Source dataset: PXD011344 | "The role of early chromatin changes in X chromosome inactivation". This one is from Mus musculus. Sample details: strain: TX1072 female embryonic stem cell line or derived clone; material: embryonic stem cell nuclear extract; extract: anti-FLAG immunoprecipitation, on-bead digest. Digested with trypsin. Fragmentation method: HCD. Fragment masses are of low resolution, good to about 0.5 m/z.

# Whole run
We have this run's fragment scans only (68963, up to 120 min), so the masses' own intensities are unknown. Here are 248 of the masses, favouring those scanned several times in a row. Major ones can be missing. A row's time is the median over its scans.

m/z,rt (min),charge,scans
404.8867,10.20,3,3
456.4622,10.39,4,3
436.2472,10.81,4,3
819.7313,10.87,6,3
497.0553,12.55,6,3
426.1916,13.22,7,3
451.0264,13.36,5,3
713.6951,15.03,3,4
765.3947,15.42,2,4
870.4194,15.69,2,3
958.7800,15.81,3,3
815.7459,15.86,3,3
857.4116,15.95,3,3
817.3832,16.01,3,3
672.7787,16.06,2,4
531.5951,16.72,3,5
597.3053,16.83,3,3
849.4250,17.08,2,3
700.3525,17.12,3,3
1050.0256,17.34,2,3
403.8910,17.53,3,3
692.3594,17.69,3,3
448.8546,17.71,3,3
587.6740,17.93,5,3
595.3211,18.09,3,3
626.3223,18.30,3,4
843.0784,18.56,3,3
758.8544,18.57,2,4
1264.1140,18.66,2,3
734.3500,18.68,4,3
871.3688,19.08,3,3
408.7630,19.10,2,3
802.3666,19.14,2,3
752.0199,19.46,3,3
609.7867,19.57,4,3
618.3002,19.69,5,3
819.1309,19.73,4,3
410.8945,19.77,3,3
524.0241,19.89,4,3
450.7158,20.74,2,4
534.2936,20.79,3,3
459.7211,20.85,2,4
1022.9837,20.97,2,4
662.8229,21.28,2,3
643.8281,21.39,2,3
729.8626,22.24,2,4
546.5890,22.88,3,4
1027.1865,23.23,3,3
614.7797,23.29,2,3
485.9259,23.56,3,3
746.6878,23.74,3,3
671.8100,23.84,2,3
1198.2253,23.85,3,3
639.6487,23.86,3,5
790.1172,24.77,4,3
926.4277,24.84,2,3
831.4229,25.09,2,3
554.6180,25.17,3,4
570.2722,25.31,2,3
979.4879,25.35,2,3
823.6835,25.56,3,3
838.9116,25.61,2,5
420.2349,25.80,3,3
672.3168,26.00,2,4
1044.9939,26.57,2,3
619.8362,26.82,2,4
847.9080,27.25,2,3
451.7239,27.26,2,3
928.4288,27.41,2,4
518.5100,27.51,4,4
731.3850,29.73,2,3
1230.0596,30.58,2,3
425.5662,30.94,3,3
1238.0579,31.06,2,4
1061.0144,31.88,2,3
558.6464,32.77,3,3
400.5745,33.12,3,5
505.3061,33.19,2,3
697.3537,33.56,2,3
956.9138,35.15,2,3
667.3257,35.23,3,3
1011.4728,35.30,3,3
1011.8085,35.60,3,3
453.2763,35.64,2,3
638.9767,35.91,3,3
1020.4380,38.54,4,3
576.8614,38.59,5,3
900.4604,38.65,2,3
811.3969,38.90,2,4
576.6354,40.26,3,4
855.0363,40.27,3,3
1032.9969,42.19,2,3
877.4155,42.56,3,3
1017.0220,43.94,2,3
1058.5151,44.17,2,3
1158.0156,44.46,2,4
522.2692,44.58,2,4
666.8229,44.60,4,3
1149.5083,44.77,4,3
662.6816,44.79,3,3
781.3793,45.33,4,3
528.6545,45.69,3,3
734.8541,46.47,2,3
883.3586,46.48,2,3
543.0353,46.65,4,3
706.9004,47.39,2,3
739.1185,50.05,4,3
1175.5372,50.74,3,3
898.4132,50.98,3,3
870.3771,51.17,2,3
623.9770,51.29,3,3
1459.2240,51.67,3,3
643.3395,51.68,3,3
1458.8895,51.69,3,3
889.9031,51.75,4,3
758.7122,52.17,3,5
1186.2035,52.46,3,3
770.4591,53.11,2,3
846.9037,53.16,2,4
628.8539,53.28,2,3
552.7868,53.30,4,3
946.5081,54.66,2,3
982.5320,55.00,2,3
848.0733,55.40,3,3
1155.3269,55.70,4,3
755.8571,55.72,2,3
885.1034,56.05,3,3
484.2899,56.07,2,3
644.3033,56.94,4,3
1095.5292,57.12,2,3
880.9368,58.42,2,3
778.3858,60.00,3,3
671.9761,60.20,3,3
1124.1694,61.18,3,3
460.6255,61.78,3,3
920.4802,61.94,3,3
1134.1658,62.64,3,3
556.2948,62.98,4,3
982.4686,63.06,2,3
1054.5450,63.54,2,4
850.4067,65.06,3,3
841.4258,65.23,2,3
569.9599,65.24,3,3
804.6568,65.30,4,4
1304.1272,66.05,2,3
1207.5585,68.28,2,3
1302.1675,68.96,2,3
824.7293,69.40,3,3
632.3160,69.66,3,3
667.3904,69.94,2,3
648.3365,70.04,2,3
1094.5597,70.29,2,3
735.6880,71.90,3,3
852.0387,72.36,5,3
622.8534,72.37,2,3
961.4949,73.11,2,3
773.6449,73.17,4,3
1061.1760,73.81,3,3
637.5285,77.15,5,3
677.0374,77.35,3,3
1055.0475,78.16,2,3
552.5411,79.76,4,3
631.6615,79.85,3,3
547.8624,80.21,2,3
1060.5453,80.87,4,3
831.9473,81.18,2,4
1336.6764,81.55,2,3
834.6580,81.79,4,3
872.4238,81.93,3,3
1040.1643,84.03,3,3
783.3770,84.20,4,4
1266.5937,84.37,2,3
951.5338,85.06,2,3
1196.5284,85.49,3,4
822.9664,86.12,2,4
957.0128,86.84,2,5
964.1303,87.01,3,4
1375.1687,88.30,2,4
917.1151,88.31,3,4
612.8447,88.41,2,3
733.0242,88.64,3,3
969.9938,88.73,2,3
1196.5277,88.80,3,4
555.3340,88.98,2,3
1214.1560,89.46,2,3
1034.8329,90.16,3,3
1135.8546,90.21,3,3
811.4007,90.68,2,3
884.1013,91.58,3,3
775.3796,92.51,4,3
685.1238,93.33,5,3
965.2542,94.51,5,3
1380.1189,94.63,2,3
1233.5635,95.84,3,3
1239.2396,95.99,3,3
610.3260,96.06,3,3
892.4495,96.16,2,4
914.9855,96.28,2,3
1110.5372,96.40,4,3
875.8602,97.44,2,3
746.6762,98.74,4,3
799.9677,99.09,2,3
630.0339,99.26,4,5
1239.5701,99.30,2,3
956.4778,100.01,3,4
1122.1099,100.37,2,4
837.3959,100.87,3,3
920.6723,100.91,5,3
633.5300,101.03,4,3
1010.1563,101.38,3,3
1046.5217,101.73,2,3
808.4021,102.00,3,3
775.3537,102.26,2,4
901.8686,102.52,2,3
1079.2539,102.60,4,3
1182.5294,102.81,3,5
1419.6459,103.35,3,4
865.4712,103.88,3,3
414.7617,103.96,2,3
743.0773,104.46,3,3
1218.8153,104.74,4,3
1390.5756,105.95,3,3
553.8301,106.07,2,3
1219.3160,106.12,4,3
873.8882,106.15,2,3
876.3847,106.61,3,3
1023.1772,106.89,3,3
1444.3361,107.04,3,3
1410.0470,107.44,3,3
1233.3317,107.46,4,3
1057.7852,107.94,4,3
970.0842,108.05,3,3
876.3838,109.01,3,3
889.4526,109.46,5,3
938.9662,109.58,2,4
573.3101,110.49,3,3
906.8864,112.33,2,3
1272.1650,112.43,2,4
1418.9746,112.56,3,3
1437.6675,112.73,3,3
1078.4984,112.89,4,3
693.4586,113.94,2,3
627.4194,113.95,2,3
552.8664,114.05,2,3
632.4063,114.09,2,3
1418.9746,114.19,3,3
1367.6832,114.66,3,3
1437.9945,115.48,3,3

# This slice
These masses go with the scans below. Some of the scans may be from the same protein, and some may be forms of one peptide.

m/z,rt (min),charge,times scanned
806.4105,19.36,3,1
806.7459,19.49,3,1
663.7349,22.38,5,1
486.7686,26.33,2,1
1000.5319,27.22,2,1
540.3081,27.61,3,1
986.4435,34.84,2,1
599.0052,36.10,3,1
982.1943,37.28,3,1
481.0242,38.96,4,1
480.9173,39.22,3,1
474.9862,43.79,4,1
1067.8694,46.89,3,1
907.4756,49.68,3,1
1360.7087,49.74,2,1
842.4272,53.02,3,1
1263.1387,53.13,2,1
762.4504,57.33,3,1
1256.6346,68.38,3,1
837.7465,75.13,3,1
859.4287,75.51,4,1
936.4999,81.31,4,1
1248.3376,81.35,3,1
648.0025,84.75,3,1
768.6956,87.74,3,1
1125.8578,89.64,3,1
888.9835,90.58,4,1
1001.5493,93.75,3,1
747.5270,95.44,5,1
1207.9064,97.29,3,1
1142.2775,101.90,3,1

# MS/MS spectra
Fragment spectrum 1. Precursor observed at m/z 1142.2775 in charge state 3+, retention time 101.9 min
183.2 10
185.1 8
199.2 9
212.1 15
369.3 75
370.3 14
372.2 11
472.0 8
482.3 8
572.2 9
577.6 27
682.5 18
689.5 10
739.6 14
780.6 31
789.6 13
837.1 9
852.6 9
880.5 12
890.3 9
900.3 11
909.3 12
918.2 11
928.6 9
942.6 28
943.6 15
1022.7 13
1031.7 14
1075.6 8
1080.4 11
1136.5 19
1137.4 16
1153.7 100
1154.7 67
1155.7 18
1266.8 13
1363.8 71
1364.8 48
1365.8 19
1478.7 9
Interpreted peaks: 369.3 is y3 +PPR; 185.1 is y3^2; 482.3 is y4 +L; 942.6 is y8; 472.0 is y8^2; 1153.7 is y10 +PN; 577.6 is y10^2; 1266.8 is y11 +L; 1363.8 is y12 +P; 682.5 is y12^2; 739.6 is y13^2 +N; 928.6 is b8; 1075.6 is b9 +F; 689.5 is b13^2; 789.6 is b15^2 +LS; 918.2 is b18^2 +ISG; 1031.7 is b20^2 +LN; 1080.4 is b21^2 +P; 780.6 is b15-H2O^2; 837.1 is b16-H2O^2; 880.5 is b17-H2O^2; 1022.7 is b20-H2O^2; 199.2 is a2; 370.3 is y3 isotope; 943.6 is y8 isotope; 1154.7 is y10 isotope; 1364.8 is y12 isotope
Ranking:
  LLEGEETRFSTGGLSISGLNPLPNPSYLLPPR, fairly confident, 90%
Source protein: Alpha-internexin (Ina, P46660)

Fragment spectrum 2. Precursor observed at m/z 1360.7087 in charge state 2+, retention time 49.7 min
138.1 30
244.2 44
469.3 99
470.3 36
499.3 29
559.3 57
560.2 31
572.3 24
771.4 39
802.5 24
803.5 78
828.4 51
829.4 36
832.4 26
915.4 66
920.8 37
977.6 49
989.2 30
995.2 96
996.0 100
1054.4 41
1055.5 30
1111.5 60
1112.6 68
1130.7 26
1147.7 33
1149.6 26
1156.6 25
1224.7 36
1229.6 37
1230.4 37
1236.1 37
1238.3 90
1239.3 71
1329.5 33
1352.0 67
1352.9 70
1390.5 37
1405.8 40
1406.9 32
Interpreted peaks: 244.2 is y2 +PK; 469.3 is y4 +PQ; 977.6 is y9; 1147.7 is y11 +GL; 572.3 is b5; 915.4 is b8 +DLD; 1229.6 is b11 +SQV; 1112.6 is b10-H2O; 1130.7 is y11-NH3 or b10; 1352.0 is prec-H2O^2; 470.3 is y4 isotope
Ranking:
  AKEDKDLDSQVSQEGLGPLLQPQPK, fairly confident, 90%
Source protein: HCLS1-associated protein X-1 (Hax1, O35387)

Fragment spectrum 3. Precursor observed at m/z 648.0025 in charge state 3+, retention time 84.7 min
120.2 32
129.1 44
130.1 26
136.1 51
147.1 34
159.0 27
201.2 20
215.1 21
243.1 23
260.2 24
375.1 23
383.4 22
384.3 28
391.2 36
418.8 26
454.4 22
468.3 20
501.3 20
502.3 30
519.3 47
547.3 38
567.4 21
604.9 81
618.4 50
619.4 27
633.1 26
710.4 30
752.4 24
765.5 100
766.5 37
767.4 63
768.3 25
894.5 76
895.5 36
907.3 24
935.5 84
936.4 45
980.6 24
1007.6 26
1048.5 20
Interpreted peaks: 147.1 is y1 +K; 260.2 is y2 +I; 391.2 is y3 +M; 519.3 is y4 +Q; 618.4 is y5 +V; 765.5 is y6 +F; 383.4 is y6^2; 894.5 is y7 +E; 1007.6 is y8 +L; 384.3 is b3 +VFH; 547.3 is b4 +Y; 710.4 is b5 +Y; 767.4 is b6 +G; 935.5 is b8 +PA; 468.3 is b8^2; 1048.5 is b9 +L; 129.1 is y1-H2O; 243.1 is y2-NH3; 501.3 is y4-H2O; 502.3 is y4-NH3; 120.2 is imm F; 136.1 is imm Y; 619.4 is y5 isotope; 766.5 is y6 isotope; 768.3 is b6 isotope; 895.5 is y7 isotope; 936.4 is b8 isotope
Ranking:
  VFHYYGPALEFVQMIK, confident, 99%
Source protein: Mdm2-binding protein (Mtbp, Q8BJS8)

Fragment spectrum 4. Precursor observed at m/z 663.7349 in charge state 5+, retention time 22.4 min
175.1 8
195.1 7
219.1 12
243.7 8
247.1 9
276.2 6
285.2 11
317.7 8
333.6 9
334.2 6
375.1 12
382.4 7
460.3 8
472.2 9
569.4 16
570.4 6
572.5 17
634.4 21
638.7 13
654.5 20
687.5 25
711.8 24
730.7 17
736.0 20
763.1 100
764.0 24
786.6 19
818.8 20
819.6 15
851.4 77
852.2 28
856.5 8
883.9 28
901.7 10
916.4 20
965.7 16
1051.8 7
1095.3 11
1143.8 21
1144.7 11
Interpreted peaks: 175.1 is y1 +R; 634.4 is y5; 317.7 is y5^2; 901.7 is y16^2; 965.7 is y18^2 +GA; 1051.8 is y20^2 +GD; 1095.3 is y21^2 +S; 730.7 is y21^3; 1143.8 is y22^2 +P; 763.1 is y22^3; 818.8 is y24^3 +PA; 247.1 is b2 +VF; 375.1 is b3 +Q; 472.2 is b4 +P; 569.4 is b5 +P; 219.1 is a2; 786.6 is y14^2 or y23^3; 570.4 is b5 isotope
Ranking:
  VFQPPPPPPAPSGDGATEKERGPGGQQPPQHR picked at isotope +1, leaning, 80%
Source protein: Neurabin-2 (Ppp1r9b, Q6R891), if the peptide is right

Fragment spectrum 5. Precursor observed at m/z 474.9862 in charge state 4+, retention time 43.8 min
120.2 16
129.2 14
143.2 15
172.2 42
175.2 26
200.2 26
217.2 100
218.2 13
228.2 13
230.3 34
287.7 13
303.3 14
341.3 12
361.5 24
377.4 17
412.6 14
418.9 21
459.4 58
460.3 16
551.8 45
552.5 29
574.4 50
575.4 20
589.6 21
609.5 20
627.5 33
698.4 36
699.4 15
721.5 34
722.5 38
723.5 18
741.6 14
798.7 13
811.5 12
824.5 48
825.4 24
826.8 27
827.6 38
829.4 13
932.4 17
Interpreted peaks: 175.2 is y1 +R; 303.3 is y2 +K; 459.4 is y4 +GV; 230.3 is y4^2; 574.4 is y5 +D; 287.7 is y5^2; 721.5 is y6 +F; 361.5 is y6^2; 824.5 is y7 +C; 741.6 is y13^2; 798.7 is y14^2 +N; 826.8 is y15^2 +G; 551.8 is y15^3; 589.6 is y16^3 +L; 217.2 is a2; 120.2 is imm F; 460.3 is y4 isotope; 575.4 is y5 isotope; 825.4 is y7 isotope
Ranking:
  MLGNGRLEAMCFDGVKR, confident, 99%
Source protein: Eukaryotic translation initiation factor 1A, X-chromosomal (Eif1ax, Q8BMJ3)

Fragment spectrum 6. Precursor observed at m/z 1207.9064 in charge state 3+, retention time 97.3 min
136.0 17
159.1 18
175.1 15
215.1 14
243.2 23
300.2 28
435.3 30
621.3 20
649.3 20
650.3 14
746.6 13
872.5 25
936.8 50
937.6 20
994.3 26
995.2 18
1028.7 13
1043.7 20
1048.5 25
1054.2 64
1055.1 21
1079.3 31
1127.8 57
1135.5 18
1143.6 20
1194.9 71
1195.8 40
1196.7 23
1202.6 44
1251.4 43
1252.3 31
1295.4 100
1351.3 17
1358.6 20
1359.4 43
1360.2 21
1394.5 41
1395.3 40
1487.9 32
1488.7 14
Interpreted peaks: 175.1 is y1 +R; 936.8 is y15^2; 994.3 is y16^2 +D; 1043.7 is y17^2 +V; 1079.3 is y18^2 +A; 1194.9 is y20^2 +CQ; 1251.4 is y21^2 +L; 1394.5 is y24^2 +AQS; 1054.2 is y27^3 +WGE; 243.2 is b2 +LE; 300.2 is b3 +G; 649.3 is b5 +YW; 215.1 is a2; 435.3 is a4; 621.3 is a5; 1143.6 is b20^2 or y19^2; 1358.6 is y23^2 or b24^2; 136.0 is imm Y; 159.1 is imm W
Ranking:
  LEGYWGEAQSLCQAVDEHLRETQAQYQALER, fairly confident, 90%
Source protein: Neurabin-2 (Ppp1r9b, Q6R891)

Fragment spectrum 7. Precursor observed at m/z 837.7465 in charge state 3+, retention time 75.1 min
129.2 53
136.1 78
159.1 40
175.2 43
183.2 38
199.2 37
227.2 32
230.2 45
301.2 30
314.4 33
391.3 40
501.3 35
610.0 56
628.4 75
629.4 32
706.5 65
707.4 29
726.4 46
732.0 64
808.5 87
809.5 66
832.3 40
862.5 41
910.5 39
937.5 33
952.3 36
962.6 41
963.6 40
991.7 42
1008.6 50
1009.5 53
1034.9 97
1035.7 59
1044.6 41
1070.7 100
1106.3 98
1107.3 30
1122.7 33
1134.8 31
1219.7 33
Interpreted peaks: none made
Ranking: no reliable match

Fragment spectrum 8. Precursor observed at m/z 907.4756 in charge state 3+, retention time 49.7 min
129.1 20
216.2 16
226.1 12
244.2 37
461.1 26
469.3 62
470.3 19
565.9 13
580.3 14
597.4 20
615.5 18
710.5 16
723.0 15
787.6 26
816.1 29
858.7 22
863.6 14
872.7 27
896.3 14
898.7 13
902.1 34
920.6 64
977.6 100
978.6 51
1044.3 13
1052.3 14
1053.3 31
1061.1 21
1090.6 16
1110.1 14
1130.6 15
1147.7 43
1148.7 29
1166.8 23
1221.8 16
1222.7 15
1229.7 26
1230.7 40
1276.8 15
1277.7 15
Same neutral mass as scan 2, at another charge and at about the same time. Shared peaks include scan 2's b11, y2, y4, y9 and y11.
Interpreted peaks: 244.2 is y2 +PK; 469.3 is y4 +PQ; 597.4 is y5 +Q; 710.5 is y6 +L; 920.6 is y8 +PL; 461.1 is y8^2; 977.6 is y9 +G; 1090.6 is y10 +L; 1147.7 is y11 +G; 1276.8 is y12 +E; 1130.6 is b10; 565.9 is b10^2; 1229.7 is b11 +V; 615.5 is b11^2; 723.0 is b13^2 +SQ; 816.1 is b15^2 +EG; 872.7 is b16^2 +L; 129.1 is y1-H2O; 580.3 is y5-NH3; 863.6 is b16-H2O^2; 226.1 is y2-H2O or y4-H2O^2; 470.3 is y4 isotope; 978.6 is y9 isotope; 1148.7 is y11 isotope; 1277.7 is y12 isotope
Ranking:
  AKEDKDLDSQVSQEGLGPLLQPQPK, fairly confident, 90%
Source protein: HCLS1-associated protein X-1 (Hax1, O35387)

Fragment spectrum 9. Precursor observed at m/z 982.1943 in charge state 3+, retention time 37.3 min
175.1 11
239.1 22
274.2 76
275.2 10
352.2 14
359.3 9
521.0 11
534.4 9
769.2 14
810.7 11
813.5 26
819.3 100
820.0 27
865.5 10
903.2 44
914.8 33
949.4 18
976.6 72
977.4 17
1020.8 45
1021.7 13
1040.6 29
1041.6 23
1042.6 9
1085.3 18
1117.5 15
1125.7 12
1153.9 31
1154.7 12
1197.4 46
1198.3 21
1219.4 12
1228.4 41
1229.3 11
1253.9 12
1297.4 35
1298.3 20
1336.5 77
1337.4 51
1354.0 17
Interpreted peaks: none made
Ranking: unknown

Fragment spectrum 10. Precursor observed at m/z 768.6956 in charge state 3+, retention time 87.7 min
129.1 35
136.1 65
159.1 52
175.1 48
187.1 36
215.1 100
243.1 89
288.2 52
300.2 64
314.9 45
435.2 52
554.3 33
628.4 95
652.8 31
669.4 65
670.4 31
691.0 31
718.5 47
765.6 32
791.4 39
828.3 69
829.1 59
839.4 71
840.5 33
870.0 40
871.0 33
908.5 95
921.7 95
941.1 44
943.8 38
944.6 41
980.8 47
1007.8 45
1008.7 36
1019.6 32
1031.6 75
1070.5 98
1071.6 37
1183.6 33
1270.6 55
Against scan 6, the neutral mass is about 1317.63 Da lighter. Shared peaks include scan 6's b2, b3 and y1.
Interpreted peaks: 175.1 is y1 +R; 288.2 is y2 +L; 554.3 is y4 +EH; 669.4 is y5 +D; 839.4 is y7 +AV; 1070.5 is y9 +CQ; 1183.6 is y10 +L; 1270.6 is y11 +S; 828.3 is y15^2; 921.7 is y16^2 +W; 1031.6 is y18^2 +GY; 243.1 is b2 +LE; 300.2 is b3 +G; 215.1 is a2; 136.1 is imm Y; 159.1 is imm W; 670.4 is y5 isotope; 840.5 is y7 isotope; 1071.6 is y9 isotope
Ranking:
  LEGYWGEAQSLCQAVDEHLR, confident, 99%
Source protein: Neurabin-2 (Ppp1r9b, Q6R891)

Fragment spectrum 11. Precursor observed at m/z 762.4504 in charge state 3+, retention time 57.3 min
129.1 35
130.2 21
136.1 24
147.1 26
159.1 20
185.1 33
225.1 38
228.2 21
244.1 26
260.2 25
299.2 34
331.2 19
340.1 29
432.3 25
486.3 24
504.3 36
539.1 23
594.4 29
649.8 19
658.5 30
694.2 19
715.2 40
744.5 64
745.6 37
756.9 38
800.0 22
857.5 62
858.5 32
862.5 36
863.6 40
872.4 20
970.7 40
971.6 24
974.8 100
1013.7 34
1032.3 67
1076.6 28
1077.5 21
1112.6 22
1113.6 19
Interpreted peaks: 147.1 is y1 +K; 260.2 is y2 +L; 744.5 is y7; 857.5 is y8 +L; 970.7 is y9 +L; 486.3 is y9^2; 594.4 is y16^3; 862.5 is b7; 658.5 is b11^2; 715.2 is b12^2 +L; 800.0 is b14^2 +LG; 1013.7 is b18^2; 129.1 is y1-H2O; 185.1 is a2; 756.9 is prec-H2O^3; 745.6 is y7 isotope; 858.5 is y8 isotope; 971.6 is y9 isotope
Ranking:
  VIHRDIKPENLLLGLQGELK, fairly confident, 90%
Source protein: Aurora kinase B (Aurkb, O70126)

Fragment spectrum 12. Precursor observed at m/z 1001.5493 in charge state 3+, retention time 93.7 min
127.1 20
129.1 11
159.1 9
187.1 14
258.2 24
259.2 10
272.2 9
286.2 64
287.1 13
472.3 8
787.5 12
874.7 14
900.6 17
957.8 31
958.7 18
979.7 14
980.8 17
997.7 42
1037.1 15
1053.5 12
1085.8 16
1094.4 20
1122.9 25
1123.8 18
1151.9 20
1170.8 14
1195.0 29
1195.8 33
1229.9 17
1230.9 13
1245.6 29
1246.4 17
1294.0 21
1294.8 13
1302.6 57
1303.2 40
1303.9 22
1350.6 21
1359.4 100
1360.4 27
Interpreted peaks: 187.1 is y3^2 +ILK; 472.3 is y4 +V; 900.6 is y8; 1094.4 is y19^2; 1151.9 is y20^2 +D; 1195.0 is y21^2 +S; 1245.6 is y22^2 +T; 1302.6 is y23^2 +N; 1359.4 is y24^2 +I; 286.2 is b2 +VW; 129.1 is y1-H2O; 258.2 is a2; 159.1 is imm W
Ranking:
  VWINTSDIILVGLRDYQ[Deamidated]DNKADVILK, doubtful, 20%
  VWINTSDIILVGLRDYQDNKADVILK picked at isotope +1, doubtful, 5%
Source protein: Eukaryotic translation initiation factor 1A, X-chromosomal (Eif1ax, Q8BMJ3), if the peptide is right

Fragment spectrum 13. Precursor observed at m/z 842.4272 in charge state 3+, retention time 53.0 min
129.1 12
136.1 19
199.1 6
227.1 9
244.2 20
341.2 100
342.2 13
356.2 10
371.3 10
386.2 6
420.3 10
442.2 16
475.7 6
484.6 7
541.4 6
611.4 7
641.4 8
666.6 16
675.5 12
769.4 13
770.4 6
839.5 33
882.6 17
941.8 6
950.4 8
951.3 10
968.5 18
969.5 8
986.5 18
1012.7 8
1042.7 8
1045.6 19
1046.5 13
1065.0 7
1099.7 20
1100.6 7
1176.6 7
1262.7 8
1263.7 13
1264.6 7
Interpreted peaks: 244.2 is y2 +PK; 341.2 is y3 +P; 442.2 is y4 +T; 641.4 is y6 +QA; 769.4 is y7 +Q; 882.6 is y8 +L; 1045.6 is y9 +Y; 1176.6 is y10 +M; 1263.7 is y11 +S; 611.4 is b6; 986.5 is b10; 1099.7 is b11 +I; 1262.7 is b12 +Y; 675.5 is b13^2 +S; 1042.7 is b19^2; 129.1 is y1-H2O; 227.1 is y2-NH3; 968.5 is b10-H2O; 541.4 is b11-H2O^2; 666.6 is b13-H2O^2; 136.1 is imm Y; 1046.5 is y9 isotope; 1100.6 is b11 isotope; 1264.6 is y11 isotope
Ranking:
  KGPQTVNSSSIYSMYLQQATPPK, confident, 99%
Source protein: Apoptosis-stimulating of p53 protein 1 (Ppp1r13b, Q62415)

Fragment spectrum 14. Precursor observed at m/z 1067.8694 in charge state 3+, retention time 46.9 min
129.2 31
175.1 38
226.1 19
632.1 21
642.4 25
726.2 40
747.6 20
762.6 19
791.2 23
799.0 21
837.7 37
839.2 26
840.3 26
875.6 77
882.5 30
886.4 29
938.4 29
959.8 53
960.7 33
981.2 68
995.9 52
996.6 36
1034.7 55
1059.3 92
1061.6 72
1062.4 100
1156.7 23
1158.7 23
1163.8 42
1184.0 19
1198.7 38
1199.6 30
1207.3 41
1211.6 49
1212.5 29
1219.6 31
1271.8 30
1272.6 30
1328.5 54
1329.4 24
Interpreted peaks: 175.1 is y1 +R; 642.4 is y11^2; 839.2 is y15^2; 882.5 is y16^2 +S; 632.1 is y17^3 +E; 995.9 is y18^2 +P; 1059.3 is y19^2 +K; 1163.8 is y21^2 +HA; 1207.3 is y22^2 +S; 1271.8 is y23^2 +E; 1328.5 is y24^2 +L; 981.2 is y27^3 +EGV; 1211.6 is b11; 959.8 is b18^2; 1158.7 is b21^2 +PDW; 875.6 is b16^2 or b8; 1061.6 is prec-H2O^3; 1212.5 is b11 isotope
Ranking:
  IFEGVLESHAKPESPKPAPDWGSQGPFHR picked at isotope +1, fairly confident, 90%
Source protein: HCLS1-associated protein X-1 (Hax1, O35387)

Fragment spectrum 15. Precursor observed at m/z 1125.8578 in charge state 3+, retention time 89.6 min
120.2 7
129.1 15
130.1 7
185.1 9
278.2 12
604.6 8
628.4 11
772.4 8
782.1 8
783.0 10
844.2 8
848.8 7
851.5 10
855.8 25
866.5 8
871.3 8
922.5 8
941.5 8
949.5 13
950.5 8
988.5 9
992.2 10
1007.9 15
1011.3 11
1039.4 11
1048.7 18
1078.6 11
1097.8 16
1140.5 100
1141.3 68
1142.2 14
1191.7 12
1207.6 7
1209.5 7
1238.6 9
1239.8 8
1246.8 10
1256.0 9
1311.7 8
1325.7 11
Interpreted peaks: none made
Ranking: no reliable match

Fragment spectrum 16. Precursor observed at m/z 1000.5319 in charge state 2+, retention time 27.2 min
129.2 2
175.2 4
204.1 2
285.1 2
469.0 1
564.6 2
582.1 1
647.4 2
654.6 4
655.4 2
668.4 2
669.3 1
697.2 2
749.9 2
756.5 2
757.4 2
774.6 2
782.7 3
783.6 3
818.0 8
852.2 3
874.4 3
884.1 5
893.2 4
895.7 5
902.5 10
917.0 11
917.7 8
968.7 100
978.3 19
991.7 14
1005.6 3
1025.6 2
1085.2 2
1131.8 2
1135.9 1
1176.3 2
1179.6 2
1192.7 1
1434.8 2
Interpreted peaks: 175.2 is y1 +R; 818.0 is y14^2; 1005.6 is b9; 978.3 is y8-NH3; 991.7 is prec-H2O^2
Ranking:
  IHDLALRADYEIASKER, fairly confident, 90%
Source protein: Putative RNA-binding protein Luc7-like 1 (Luc7l, Q9CYI4)

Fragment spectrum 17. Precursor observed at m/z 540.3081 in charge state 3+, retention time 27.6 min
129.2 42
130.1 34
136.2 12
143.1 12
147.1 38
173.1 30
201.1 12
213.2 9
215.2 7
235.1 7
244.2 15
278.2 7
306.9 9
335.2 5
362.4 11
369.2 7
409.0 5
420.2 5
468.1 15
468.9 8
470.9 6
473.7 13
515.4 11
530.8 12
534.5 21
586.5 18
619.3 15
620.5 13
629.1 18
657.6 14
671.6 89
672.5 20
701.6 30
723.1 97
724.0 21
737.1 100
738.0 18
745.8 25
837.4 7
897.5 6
Interpreted peaks: 147.1 is y1 +K; 278.2 is y2 +M; 335.2 is y3 +G; 473.7 is y12^3; 201.1 is b2 +SL; 362.4 is b6^2; 586.5 is b10^2; 671.6 is b12^2 +LG; 737.1 is b13^2 +M; 129.2 is y1-H2O; 173.1 is a2; 534.5 is prec-H2O^3; 136.2 is imm Y
Ranking:
  SLPLRRPSYTLGMK, fairly confident, 85%

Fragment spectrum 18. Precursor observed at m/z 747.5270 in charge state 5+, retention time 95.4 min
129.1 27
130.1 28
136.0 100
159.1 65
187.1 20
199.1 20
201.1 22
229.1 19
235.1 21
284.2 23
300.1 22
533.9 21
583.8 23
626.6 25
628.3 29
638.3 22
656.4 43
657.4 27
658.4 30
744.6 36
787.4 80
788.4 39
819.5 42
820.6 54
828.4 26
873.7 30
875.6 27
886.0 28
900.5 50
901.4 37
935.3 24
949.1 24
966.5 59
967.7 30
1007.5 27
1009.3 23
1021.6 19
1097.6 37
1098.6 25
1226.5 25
Interpreted peaks: 284.2 is y2 +HK; 819.5 is y7; 966.5 is y8 +F; 1097.6 is y9 +M; 1226.5 is y10 +E; 187.1 is b2 +SV; 656.4 is b6; 787.4 is b7 +M; 900.5 is b8 +L; 129.1 is y1-H2O; 130.1 is y1-NH3; 638.3 is b6-H2O; 628.3 is a6; 136.0 is imm Y; 159.1 is imm W; 788.4 is b7 isotope; 967.7 is y8 isotope; 1098.6 is y9 isotope
Ranking:
  SVHGFQMLYADCYMNREEFWEMFDGSLYHK, fairly confident, 90%
Source protein: Delta(24)-sterol reductase (Dhcr24, Q8VCH6)

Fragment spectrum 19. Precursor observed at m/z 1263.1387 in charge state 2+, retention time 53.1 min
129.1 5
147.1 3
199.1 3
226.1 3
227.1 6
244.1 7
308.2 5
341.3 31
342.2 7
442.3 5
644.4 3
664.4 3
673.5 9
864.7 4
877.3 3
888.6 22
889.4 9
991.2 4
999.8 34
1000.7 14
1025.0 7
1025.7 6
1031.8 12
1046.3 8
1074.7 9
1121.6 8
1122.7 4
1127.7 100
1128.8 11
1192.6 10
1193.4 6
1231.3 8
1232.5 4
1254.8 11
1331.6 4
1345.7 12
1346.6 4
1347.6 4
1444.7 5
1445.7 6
Same neutral mass as scan 13, in a different charge state and at about the same time. Shared peaks include scan 13's y2, y3 and y4.
Interpreted peaks: 147.1 is y1 +K; 244.1 is y2 +P; 341.3 is y3 +P; 442.3 is y4 +T; 129.1 is y1-H2O; 226.1 is y2-H2O; 227.1 is y2-NH3; 1331.6 is b13-H2O
Ranking:
  KGPQTVNSSSIYSMYLQQATPPK, tentative, 60%
Source protein: Apoptosis-stimulating of p53 protein 1 (Ppp1r13b, Q62415), if the peptide is right

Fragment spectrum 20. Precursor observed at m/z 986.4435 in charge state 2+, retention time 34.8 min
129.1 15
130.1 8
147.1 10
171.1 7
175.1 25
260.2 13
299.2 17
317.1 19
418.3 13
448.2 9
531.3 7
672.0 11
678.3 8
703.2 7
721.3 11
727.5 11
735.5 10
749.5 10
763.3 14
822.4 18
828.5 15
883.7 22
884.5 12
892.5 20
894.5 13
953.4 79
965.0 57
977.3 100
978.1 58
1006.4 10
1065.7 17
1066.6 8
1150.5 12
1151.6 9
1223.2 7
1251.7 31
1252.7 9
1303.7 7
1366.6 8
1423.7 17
Interpreted peaks: 147.1 is y1 +K; 260.2 is y2 +L; 418.3 is y4 +GT; 678.3 is y6 +ME; 735.5 is y7 +G; 822.4 is y8 +S; 1065.7 is y10 +KD; 1251.7 is y11 +W; 1366.6 is y12 +D; 1423.7 is y13 +G; 763.3 is y14^2 +T; 828.5 is y15^2 +M; 892.5 is y16^2 +Q; 317.1 is b3 +STQ; 448.2 is b4 +M; 721.3 is b7 +TGD; 1150.5 is b10 +WKD; 129.1 is y1-H2O; 171.1 is b2-H2O; 299.2 is b3-H2O; 531.3 is b5-H2O; 703.2 is b7-H2O; 977.3 is prec-H2O^2; 1066.6 is y10 isotope; 1151.6 is b10 isotope; 1252.7 is y11 isotope
Ranking:
  STQMTGDWKDSGMEGTLK, confident, 99%
Source protein: Apoptosis-stimulating of p53 protein 1 (Ppp1r13b, Q62415)

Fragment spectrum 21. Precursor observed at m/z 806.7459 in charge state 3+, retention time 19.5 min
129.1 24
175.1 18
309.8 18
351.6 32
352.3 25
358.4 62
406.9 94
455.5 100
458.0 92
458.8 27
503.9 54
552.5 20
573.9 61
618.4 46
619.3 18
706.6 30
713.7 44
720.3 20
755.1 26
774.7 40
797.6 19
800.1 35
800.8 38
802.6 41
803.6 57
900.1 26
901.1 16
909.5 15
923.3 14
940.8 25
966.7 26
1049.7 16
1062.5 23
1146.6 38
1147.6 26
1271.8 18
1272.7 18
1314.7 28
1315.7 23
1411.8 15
Interpreted peaks: 175.1 is y1 +R; 1049.7 is y10; 1146.6 is y11 +P; 573.9 is y11^2; 1314.7 is y13 +PA; 1411.8 is y14 +P; 706.6 is y14^2; 755.1 is y15^2 +P; 803.6 is y16^2 +P; 618.4 is b5; 309.8 is b5^2; 358.4 is b6^2 +P; 909.5 is b8 +PP; 455.5 is b8^2; 552.5 is b10^2 +PP; 1271.8 is b12 +PA; 406.9 is b7^2 or y12^3; 503.9 is b9^2 or y15^3; 800.8 is prec-H2O^3; 619.3 is b5 isotope; 1147.6 is y11 isotope; 1315.7 is y13 isotope
Ranking:
  SRVFQPPPPPPAPSGDGATEKER picked at isotope +1, fairly confident, 90%
Source protein: Neurabin-2 (Ppp1r9b, Q6R891)

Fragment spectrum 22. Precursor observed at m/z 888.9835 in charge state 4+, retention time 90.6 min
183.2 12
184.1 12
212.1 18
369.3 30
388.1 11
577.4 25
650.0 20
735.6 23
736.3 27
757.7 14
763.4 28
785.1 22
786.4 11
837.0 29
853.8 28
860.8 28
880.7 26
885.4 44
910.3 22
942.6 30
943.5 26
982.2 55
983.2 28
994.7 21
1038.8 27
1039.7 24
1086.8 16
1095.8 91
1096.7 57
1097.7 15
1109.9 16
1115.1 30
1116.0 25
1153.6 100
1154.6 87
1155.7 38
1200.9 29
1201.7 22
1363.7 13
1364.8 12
Relative to scan 1, this peptide measures about 128.09 Da heavier. Shared peaks include scan 1's y3, y8, y10 and y12. Moved by the same mass, divided by the ion's charge: scan 1's b15^2 to 853.8 (b16^2 here), b18^2 to 982.2 (b19^2 here), b20^2 to 1095.8 (b21^2 here).
Interpreted peaks: 369.3 is y3 +PPR; 942.6 is y8; 1153.6 is y10 +PN; 1363.7 is y12 +PL; 885.4 is y25^3; 853.8 is b16^2; 910.3 is b17^2 +I; 982.2 is b19^2 +SG; 1038.8 is b20^2 +L; 1095.8 is b21^2 +N; 763.4 is b22^3 +P; 1200.9 is b23^2 +L; 1086.8 is b21-H2O^2; 577.4 is y5-H2O or y10^2; 1154.6 is y10 isotope; 1364.8 is y12 isotope
Ranking:
  KLLEGEETRFSTGGLSISGLNPLPNPSYLLPPR, fairly confident, 90%
Source protein: Alpha-internexin (Ina, P46660)

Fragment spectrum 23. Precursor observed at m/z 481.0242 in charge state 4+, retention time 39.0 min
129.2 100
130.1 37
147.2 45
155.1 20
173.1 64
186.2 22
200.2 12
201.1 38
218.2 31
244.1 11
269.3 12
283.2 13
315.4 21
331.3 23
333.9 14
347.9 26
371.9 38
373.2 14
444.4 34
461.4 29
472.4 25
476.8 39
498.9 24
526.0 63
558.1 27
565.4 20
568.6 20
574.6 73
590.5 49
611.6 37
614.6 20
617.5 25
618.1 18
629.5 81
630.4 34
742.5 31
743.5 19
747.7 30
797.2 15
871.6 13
Interpreted peaks: 147.2 is y1 +K; 218.2 is y2 +A; 331.3 is y3 +L; 444.4 is y4 +L; 629.5 is y6 +GK; 315.4 is y6^2; 742.5 is y7 +I; 871.6 is y8 +E; 558.1 is y10^2 +NE; 614.6 is y11^2 +L; 747.7 is y13^2 +HE; 498.9 is y13^3; 797.2 is y14^2 +V; 574.6 is y15^3 +K; 617.5 is y16^3 +E; 201.1 is b2 +AE; 565.4 is b5 +KVH; 283.2 is b5^2; 347.9 is b6^2 +E; 461.4 is b8^2 +LN; 526.0 is b9^2 +E; 590.5 is b10^2 +E; 129.2 is y1-H2O; 200.2 is y2-H2O; 173.1 is a2; 476.8 is prec-H2O^4; 630.4 is y6 isotope; 743.5 is y7 isotope
Ranking:
  AEKVHELNEEIGKLLAK, confident, 99%
Source protein: Putative RNA-binding protein Luc7-like 1 (Luc7l, Q9CYI4)

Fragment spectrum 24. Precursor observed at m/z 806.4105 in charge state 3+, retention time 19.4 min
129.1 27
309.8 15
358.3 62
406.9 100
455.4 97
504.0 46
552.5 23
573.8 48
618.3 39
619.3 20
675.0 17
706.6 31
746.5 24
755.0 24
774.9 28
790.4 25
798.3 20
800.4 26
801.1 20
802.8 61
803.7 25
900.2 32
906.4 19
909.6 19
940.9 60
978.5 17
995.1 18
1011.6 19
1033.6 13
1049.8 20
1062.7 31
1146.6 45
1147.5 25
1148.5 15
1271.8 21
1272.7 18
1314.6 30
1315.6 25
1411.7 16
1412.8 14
Interpreted peaks: 790.4 is y7; 1146.6 is y11; 573.8 is y11^2; 1314.6 is y13 +PA; 1411.7 is y14 +P; 706.6 is y14^2; 755.0 is y15^2 +P; 900.2 is y18^2 +PPP; 618.3 is b5; 309.8 is b5^2; 358.3 is b6^2 +P; 909.6 is b8 +PP; 455.4 is b8^2; 552.5 is b10^2 +PP; 1271.8 is b12 +PA; 406.9 is b7^2 or y12^3; 504.0 is b9^2 or y15^3; 800.4 is prec-H2O^3; 619.3 is b5 isotope; 1147.5 is y11 isotope; 1272.7 is b12 isotope; 1315.6 is y13 isotope; 1412.8 is y14 isotope
Ranking:
  SRVFQPPPPPPAPSGDGATEKER, fairly confident, 90%
Source protein: Neurabin-2 (Ppp1r9b, Q6R891)

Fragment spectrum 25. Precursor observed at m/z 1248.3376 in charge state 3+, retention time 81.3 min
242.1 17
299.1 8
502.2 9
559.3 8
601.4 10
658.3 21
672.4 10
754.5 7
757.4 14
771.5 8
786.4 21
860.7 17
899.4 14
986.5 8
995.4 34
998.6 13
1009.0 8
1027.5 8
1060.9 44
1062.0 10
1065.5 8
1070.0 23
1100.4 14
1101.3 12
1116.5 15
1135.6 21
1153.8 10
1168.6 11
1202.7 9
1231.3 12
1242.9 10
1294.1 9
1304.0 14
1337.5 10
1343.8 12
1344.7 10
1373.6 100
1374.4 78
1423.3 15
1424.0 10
Interpreted peaks: 860.7 is y17^2; 995.4 is y20^2 +PGD; 1100.4 is y22^2 +PL; 1373.6 is y28^2; 1423.3 is y29^2 +V; 242.1 is b3 +VAA; 658.3 is b7; 771.5 is b8 +I; 899.4 is b9 +Q; 998.6 is b10 +V; 1060.9 is b22^2; 1065.5 is y11-H2O; 754.5 is b8-NH3
Ranking:
  VAAVGPYIQVPSTGGFPLPGDPVKPQSLTIASSAAHGR, tentative, 60%
Source protein: Apoptosis-stimulating of p53 protein 1 (Ppp1r13b, Q62415), if the peptide is right

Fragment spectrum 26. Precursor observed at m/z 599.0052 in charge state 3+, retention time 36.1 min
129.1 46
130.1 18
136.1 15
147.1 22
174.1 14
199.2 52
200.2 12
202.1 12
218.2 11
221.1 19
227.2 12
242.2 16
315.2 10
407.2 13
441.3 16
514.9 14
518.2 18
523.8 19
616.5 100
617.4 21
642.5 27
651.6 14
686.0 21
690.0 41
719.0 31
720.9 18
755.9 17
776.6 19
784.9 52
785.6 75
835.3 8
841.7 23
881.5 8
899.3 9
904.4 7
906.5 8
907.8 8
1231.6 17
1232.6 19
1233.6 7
Interpreted peaks: 147.1 is y1 +K; 407.2 is y3 +FL; 906.5 is y7; 720.9 is y11^2; 784.9 is y12^2 +K; 523.8 is y12^3; 841.7 is y13^2 +I; 227.2 is b2 +LI; 129.1 is y1-H2O; 242.2 is y2-H2O; 686.0 is b11-H2O^2; 199.2 is a2; 136.1 is imm Y
Ranking:
  LIKDYQQKEIEFLK, confident, 99%
Source protein: Neurabin-2 (Ppp1r9b, Q6R891)

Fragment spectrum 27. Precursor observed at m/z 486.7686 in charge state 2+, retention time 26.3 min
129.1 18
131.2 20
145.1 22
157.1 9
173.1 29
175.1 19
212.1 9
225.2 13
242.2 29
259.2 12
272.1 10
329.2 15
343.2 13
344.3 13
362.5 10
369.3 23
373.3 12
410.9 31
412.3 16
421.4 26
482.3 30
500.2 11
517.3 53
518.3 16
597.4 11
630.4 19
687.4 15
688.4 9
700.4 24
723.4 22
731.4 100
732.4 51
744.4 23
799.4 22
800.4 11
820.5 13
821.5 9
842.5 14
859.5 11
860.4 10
Interpreted peaks: 175.1 is y1 +R; 517.3 is y4 +PNM; 259.2 is y4^2; 630.4 is y5 +L; 731.4 is y6 +T; 859.5 is y7 +Q; 242.2 is b2 +IQ; 343.2 is b3 +T; 157.1 is y1-H2O; 500.2 is y4-NH3; 225.2 is b2-NH3; 518.3 is y4 isotope; 732.4 is y6 isotope
Ranking:
  IQTLPNMR, fairly confident, 95%
Source protein: Apoptosis-stimulating of p53 protein 2 (Tp53bp2, Q8CG79)

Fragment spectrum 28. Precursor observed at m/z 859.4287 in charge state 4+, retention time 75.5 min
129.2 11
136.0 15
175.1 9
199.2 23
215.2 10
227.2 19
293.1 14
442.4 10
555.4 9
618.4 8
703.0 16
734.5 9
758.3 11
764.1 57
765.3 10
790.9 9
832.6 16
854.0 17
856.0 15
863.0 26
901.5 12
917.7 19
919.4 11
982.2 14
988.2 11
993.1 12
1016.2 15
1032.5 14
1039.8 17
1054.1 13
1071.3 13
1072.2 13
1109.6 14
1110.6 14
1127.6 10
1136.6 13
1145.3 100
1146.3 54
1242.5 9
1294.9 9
Interpreted peaks: 1127.6 is y11; 832.6 is y16^2; 917.7 is y18^2 +GI; 982.2 is y19^2 +E; 1039.8 is y20^2 +D; 764.1 is y22^3 +PN; 863.0 is y25^3 +PSL; 227.2 is b2 +II; 618.4 is b5 +YEV; 1032.5 is b9; 1242.5 is b11 +LP; 199.2 is a2; 1145.3 is y22^2 or b10; 136.0 is imm Y
Ranking:
  IIYEVDDPSLPNDEGITALHNAVCAGHTEIVK picked at isotope +1, leaning, 65%
  IIYEVDDPSLPNDEGITALHN[Deamidated]AVCAGHTEIVK, doubtful, 10%
  IIYEVDDPSLPN[Deamidated]DEGITALHNAVCAGHTEIVK, doubtful, 5%
Source protein: Apoptosis-stimulating of p53 protein 2 (Tp53bp2, Q8CG79)

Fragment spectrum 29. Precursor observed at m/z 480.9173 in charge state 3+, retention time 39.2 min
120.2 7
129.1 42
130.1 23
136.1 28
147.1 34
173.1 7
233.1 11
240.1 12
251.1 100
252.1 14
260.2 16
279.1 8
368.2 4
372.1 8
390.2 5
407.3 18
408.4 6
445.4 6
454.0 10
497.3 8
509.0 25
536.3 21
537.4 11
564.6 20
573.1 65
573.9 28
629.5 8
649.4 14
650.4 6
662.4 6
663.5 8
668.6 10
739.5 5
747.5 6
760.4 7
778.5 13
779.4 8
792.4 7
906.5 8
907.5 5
Relative to scan 26, the neutral mass is about 354.26 Da lighter. Recurring here: that scan's y1, y3 and y7.
Interpreted peaks: 147.1 is y1 +K; 260.2 is y2 +L; 407.3 is y3 +F; 536.3 is y4 +E; 649.4 is y5 +I; 778.5 is y6 +E; 906.5 is y7 +K; 454.0 is y7^2; 663.5 is y10^2 +YQQ; 279.1 is b2 +DY; 792.4 is b6; 129.1 is y1-H2O; 760.4 is y6-H2O; 251.1 is a2; 509.0 is y8-H2O^2 or b8-H2O^2; 120.2 is imm F; 136.1 is imm Y; 408.4 is y3 isotope; 650.4 is y5 isotope; 779.4 is y6 isotope; 907.5 is y7 isotope
Ranking:
  DYQQKEIEFLK, confident, 99%
Source protein: Neurabin-2 (Ppp1r9b, Q6R891)

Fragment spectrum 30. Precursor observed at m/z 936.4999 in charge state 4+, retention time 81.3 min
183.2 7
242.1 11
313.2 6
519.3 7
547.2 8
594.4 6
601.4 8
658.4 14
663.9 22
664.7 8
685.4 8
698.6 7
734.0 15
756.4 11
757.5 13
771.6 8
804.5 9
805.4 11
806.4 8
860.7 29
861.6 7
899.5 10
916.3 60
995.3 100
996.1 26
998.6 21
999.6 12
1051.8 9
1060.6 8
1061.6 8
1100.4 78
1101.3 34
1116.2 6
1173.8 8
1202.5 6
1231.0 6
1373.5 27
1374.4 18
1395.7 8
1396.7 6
Interpreted peaks: 685.4 is y7; 756.4 is y8 +A; 1395.7 is y14; 698.6 is y14^2; 860.7 is y17^2 +PVK; 995.3 is y20^2 +PGD; 663.9 is y20^3; 1051.8 is y21^2 +L; 1100.4 is y22^2 +P; 734.0 is y22^3; 1173.8 is y23^2 +F; 1202.5 is y24^2 +G; 1231.0 is y25^2 +G; 1373.5 is y28^2 +PST; 916.3 is y28^3; 1116.2 is y33^3; 242.1 is b3 +VAA; 658.4 is b7; 771.6 is b8 +I; 899.5 is b9 +Q; 998.6 is b10 +V; 313.2 is a4; 999.6 is b10 isotope; 1396.7 is y14 isotope
Ranking:
  VAAVGPYIQVPSTGGFPLPGDPVKPQSLTIASSAAHGR, fairly confident, 90%
Source protein: Apoptosis-stimulating of p53 protein 1 (Ppp1r13b, Q62415)

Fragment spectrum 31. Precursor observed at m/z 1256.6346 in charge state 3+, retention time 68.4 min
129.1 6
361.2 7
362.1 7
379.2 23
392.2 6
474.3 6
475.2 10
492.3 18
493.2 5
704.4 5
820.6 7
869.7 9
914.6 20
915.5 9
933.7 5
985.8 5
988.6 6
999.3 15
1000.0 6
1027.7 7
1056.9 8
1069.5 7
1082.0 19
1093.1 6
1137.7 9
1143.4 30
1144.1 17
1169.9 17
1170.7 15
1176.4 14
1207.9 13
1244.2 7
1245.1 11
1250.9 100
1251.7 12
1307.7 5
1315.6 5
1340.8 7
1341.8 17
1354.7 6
Interpreted peaks: 704.4 is y8; 914.6 is y10 +PI; 1027.7 is y11 +L; 1354.7 is y14 +AQQ; 869.7 is y18^2; 933.7 is y19^2 +K; 999.3 is y20^2 +M; 1056.9 is y21^2 +D; 1176.4 is y34^3; 379.2 is b3 +QIH; 492.3 is b4 +L; 1069.5 is b30^3; 129.1 is y1-H2O; 1137.7 is y12-H2O; 361.2 is b3-H2O; 362.1 is b3-NH3; 474.3 is b4-H2O; 475.2 is b4-NH3; 493.2 is b4 isotope; 915.5 is y10 isotope
Ranking:
  QIHLPYFGQTAQSPSDMKPDGNAQQLPIAATSVGAK picked at isotope +1, fairly confident, 85%
Source protein: Apoptosis-stimulating of p53 protein 2 (Tp53bp2, Q8CG79)

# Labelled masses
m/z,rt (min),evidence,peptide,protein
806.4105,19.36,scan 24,SRVFQPPPPPPAPSGDGATEKER,Ppp1r9b
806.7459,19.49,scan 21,SRVFQPPPPPPAPSGDGATEKER picked at isotope +1,Ppp1r9b
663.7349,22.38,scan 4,VFQPPPPPPAPSGDGATEKERGPGGQQPPQHR picked at isotope +1 (uncertain),"Ppp1r9b, if the peptide is right"
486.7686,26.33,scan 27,IQTLPNMR,Tp53bp2
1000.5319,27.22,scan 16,IHDLALRADYEIASKER,Luc7l
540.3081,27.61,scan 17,SLPLRRPSYTLGMK,-
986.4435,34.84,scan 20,STQMTGDWKDSGMEGTLK,Ppp1r13b
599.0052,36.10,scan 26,LIKDYQQKEIEFLK,Ppp1r9b
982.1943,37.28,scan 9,unlabelled,-
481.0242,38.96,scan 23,AEKVHELNEEIGKLLAK,Luc7l
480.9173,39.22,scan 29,DYQQKEIEFLK,Ppp1r9b
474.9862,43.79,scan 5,MLGNGRLEAMCFDGVKR,Eif1ax
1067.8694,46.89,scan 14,IFEGVLESHAKPESPKPAPDWGSQGPFHR picked at isotope +1,Hax1
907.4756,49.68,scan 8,AKEDKDLDSQVSQEGLGPLLQPQPK,Hax1
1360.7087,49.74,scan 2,AKEDKDLDSQVSQEGLGPLLQPQPK,Hax1
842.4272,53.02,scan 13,KGPQTVNSSSIYSMYLQQATPPK,Ppp1r13b
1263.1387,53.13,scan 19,KGPQTVNSSSIYSMYLQQATPPK (uncertain),"Ppp1r13b, if the peptide is right"
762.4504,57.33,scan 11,VIHRDIKPENLLLGLQGELK,Aurkb
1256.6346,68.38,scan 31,QIHLPYFGQTAQSPSDMKPDGNAQQLPIAATSVGAK picked at isotope +1,Tp53bp2
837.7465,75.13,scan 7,unlabelled,-
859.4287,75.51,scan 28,IIYEVDDPSLPNDEGITALHNAVCAGHTEIVK picked at isotope +1 (modification uncertain),Tp53bp2
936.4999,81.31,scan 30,VAAVGPYIQVPSTGGFPLPGDPVKPQSLTIASSAAHGR,Ppp1r13b
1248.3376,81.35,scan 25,VAAVGPYIQVPSTGGFPLPGDPVKPQSLTIASSAAHGR (uncertain),"Ppp1r13b, if the peptide is right"
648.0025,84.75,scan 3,VFHYYGPALEFVQMIK,Mtbp
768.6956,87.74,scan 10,LEGYWGEAQSLCQAVDEHLR,Ppp1r9b
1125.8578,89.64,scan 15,unlabelled,-
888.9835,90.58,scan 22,KLLEGEETRFSTGGLSISGLNPLPNPSYLLPPR,Ina
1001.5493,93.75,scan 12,VWINTSDIILVGLRDYQ[Deamidated]DNKADVILK (only a guess),"Eif1ax, if the peptide is right"
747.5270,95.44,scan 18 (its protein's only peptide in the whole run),SVHGFQMLYADCYMNREEFWEMFDGSLYHK,Dhcr24 (rests on one peptide)
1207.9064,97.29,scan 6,LEGYWGEAQSLCQAVDEHLRETQAQYQALER,Ppp1r9b
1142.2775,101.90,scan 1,LLEGEETRFSTGGLSISGLNPLPNPSYLLPPR,Ina

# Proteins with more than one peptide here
- Scans 1 and 22: 2 peptides of Alpha-internexin (Ina, P46660). These scans cover residues 398-430 of its 501 residues.
- Scans 2, 8 and 14: 2 peptides of HCLS1-associated protein X-1 (Hax1, O35387). These scans cover residues 141-169 and 182-206 of its 280 residues.
- Scans 6, 10, 21, 24, 26 and 29: 5 peptides of Neurabin-2 (Ppp1r9b, Q6R891). These scans cover residues 248-270, 723-753 and 761-774 of its 817 residues. Scan 4 may belong here too.
- Scans 13, 20 and 30: 3 peptides of Apoptosis-stimulating of p53 protein 1 (Ppp1r13b, Q62415). These scans cover residues 343-380, 401-418 and 567-589 of its 1087 residues. Scans 19 and 25 may belong here too.
- Scans 16 and 23: 2 peptides of Putative RNA-binding protein Luc7-like 1 (Luc7l, Q9CYI4). These scans cover residues 62-78 and 123-139 of its 371 residues.
- Scans 27, 28 and 31: 3 peptides of Apoptosis-stimulating of p53 protein 2 (Tp53bp2, Q8CG79). These scans cover residues 387-394, 507-542 and 945-976 of its 1128 residues.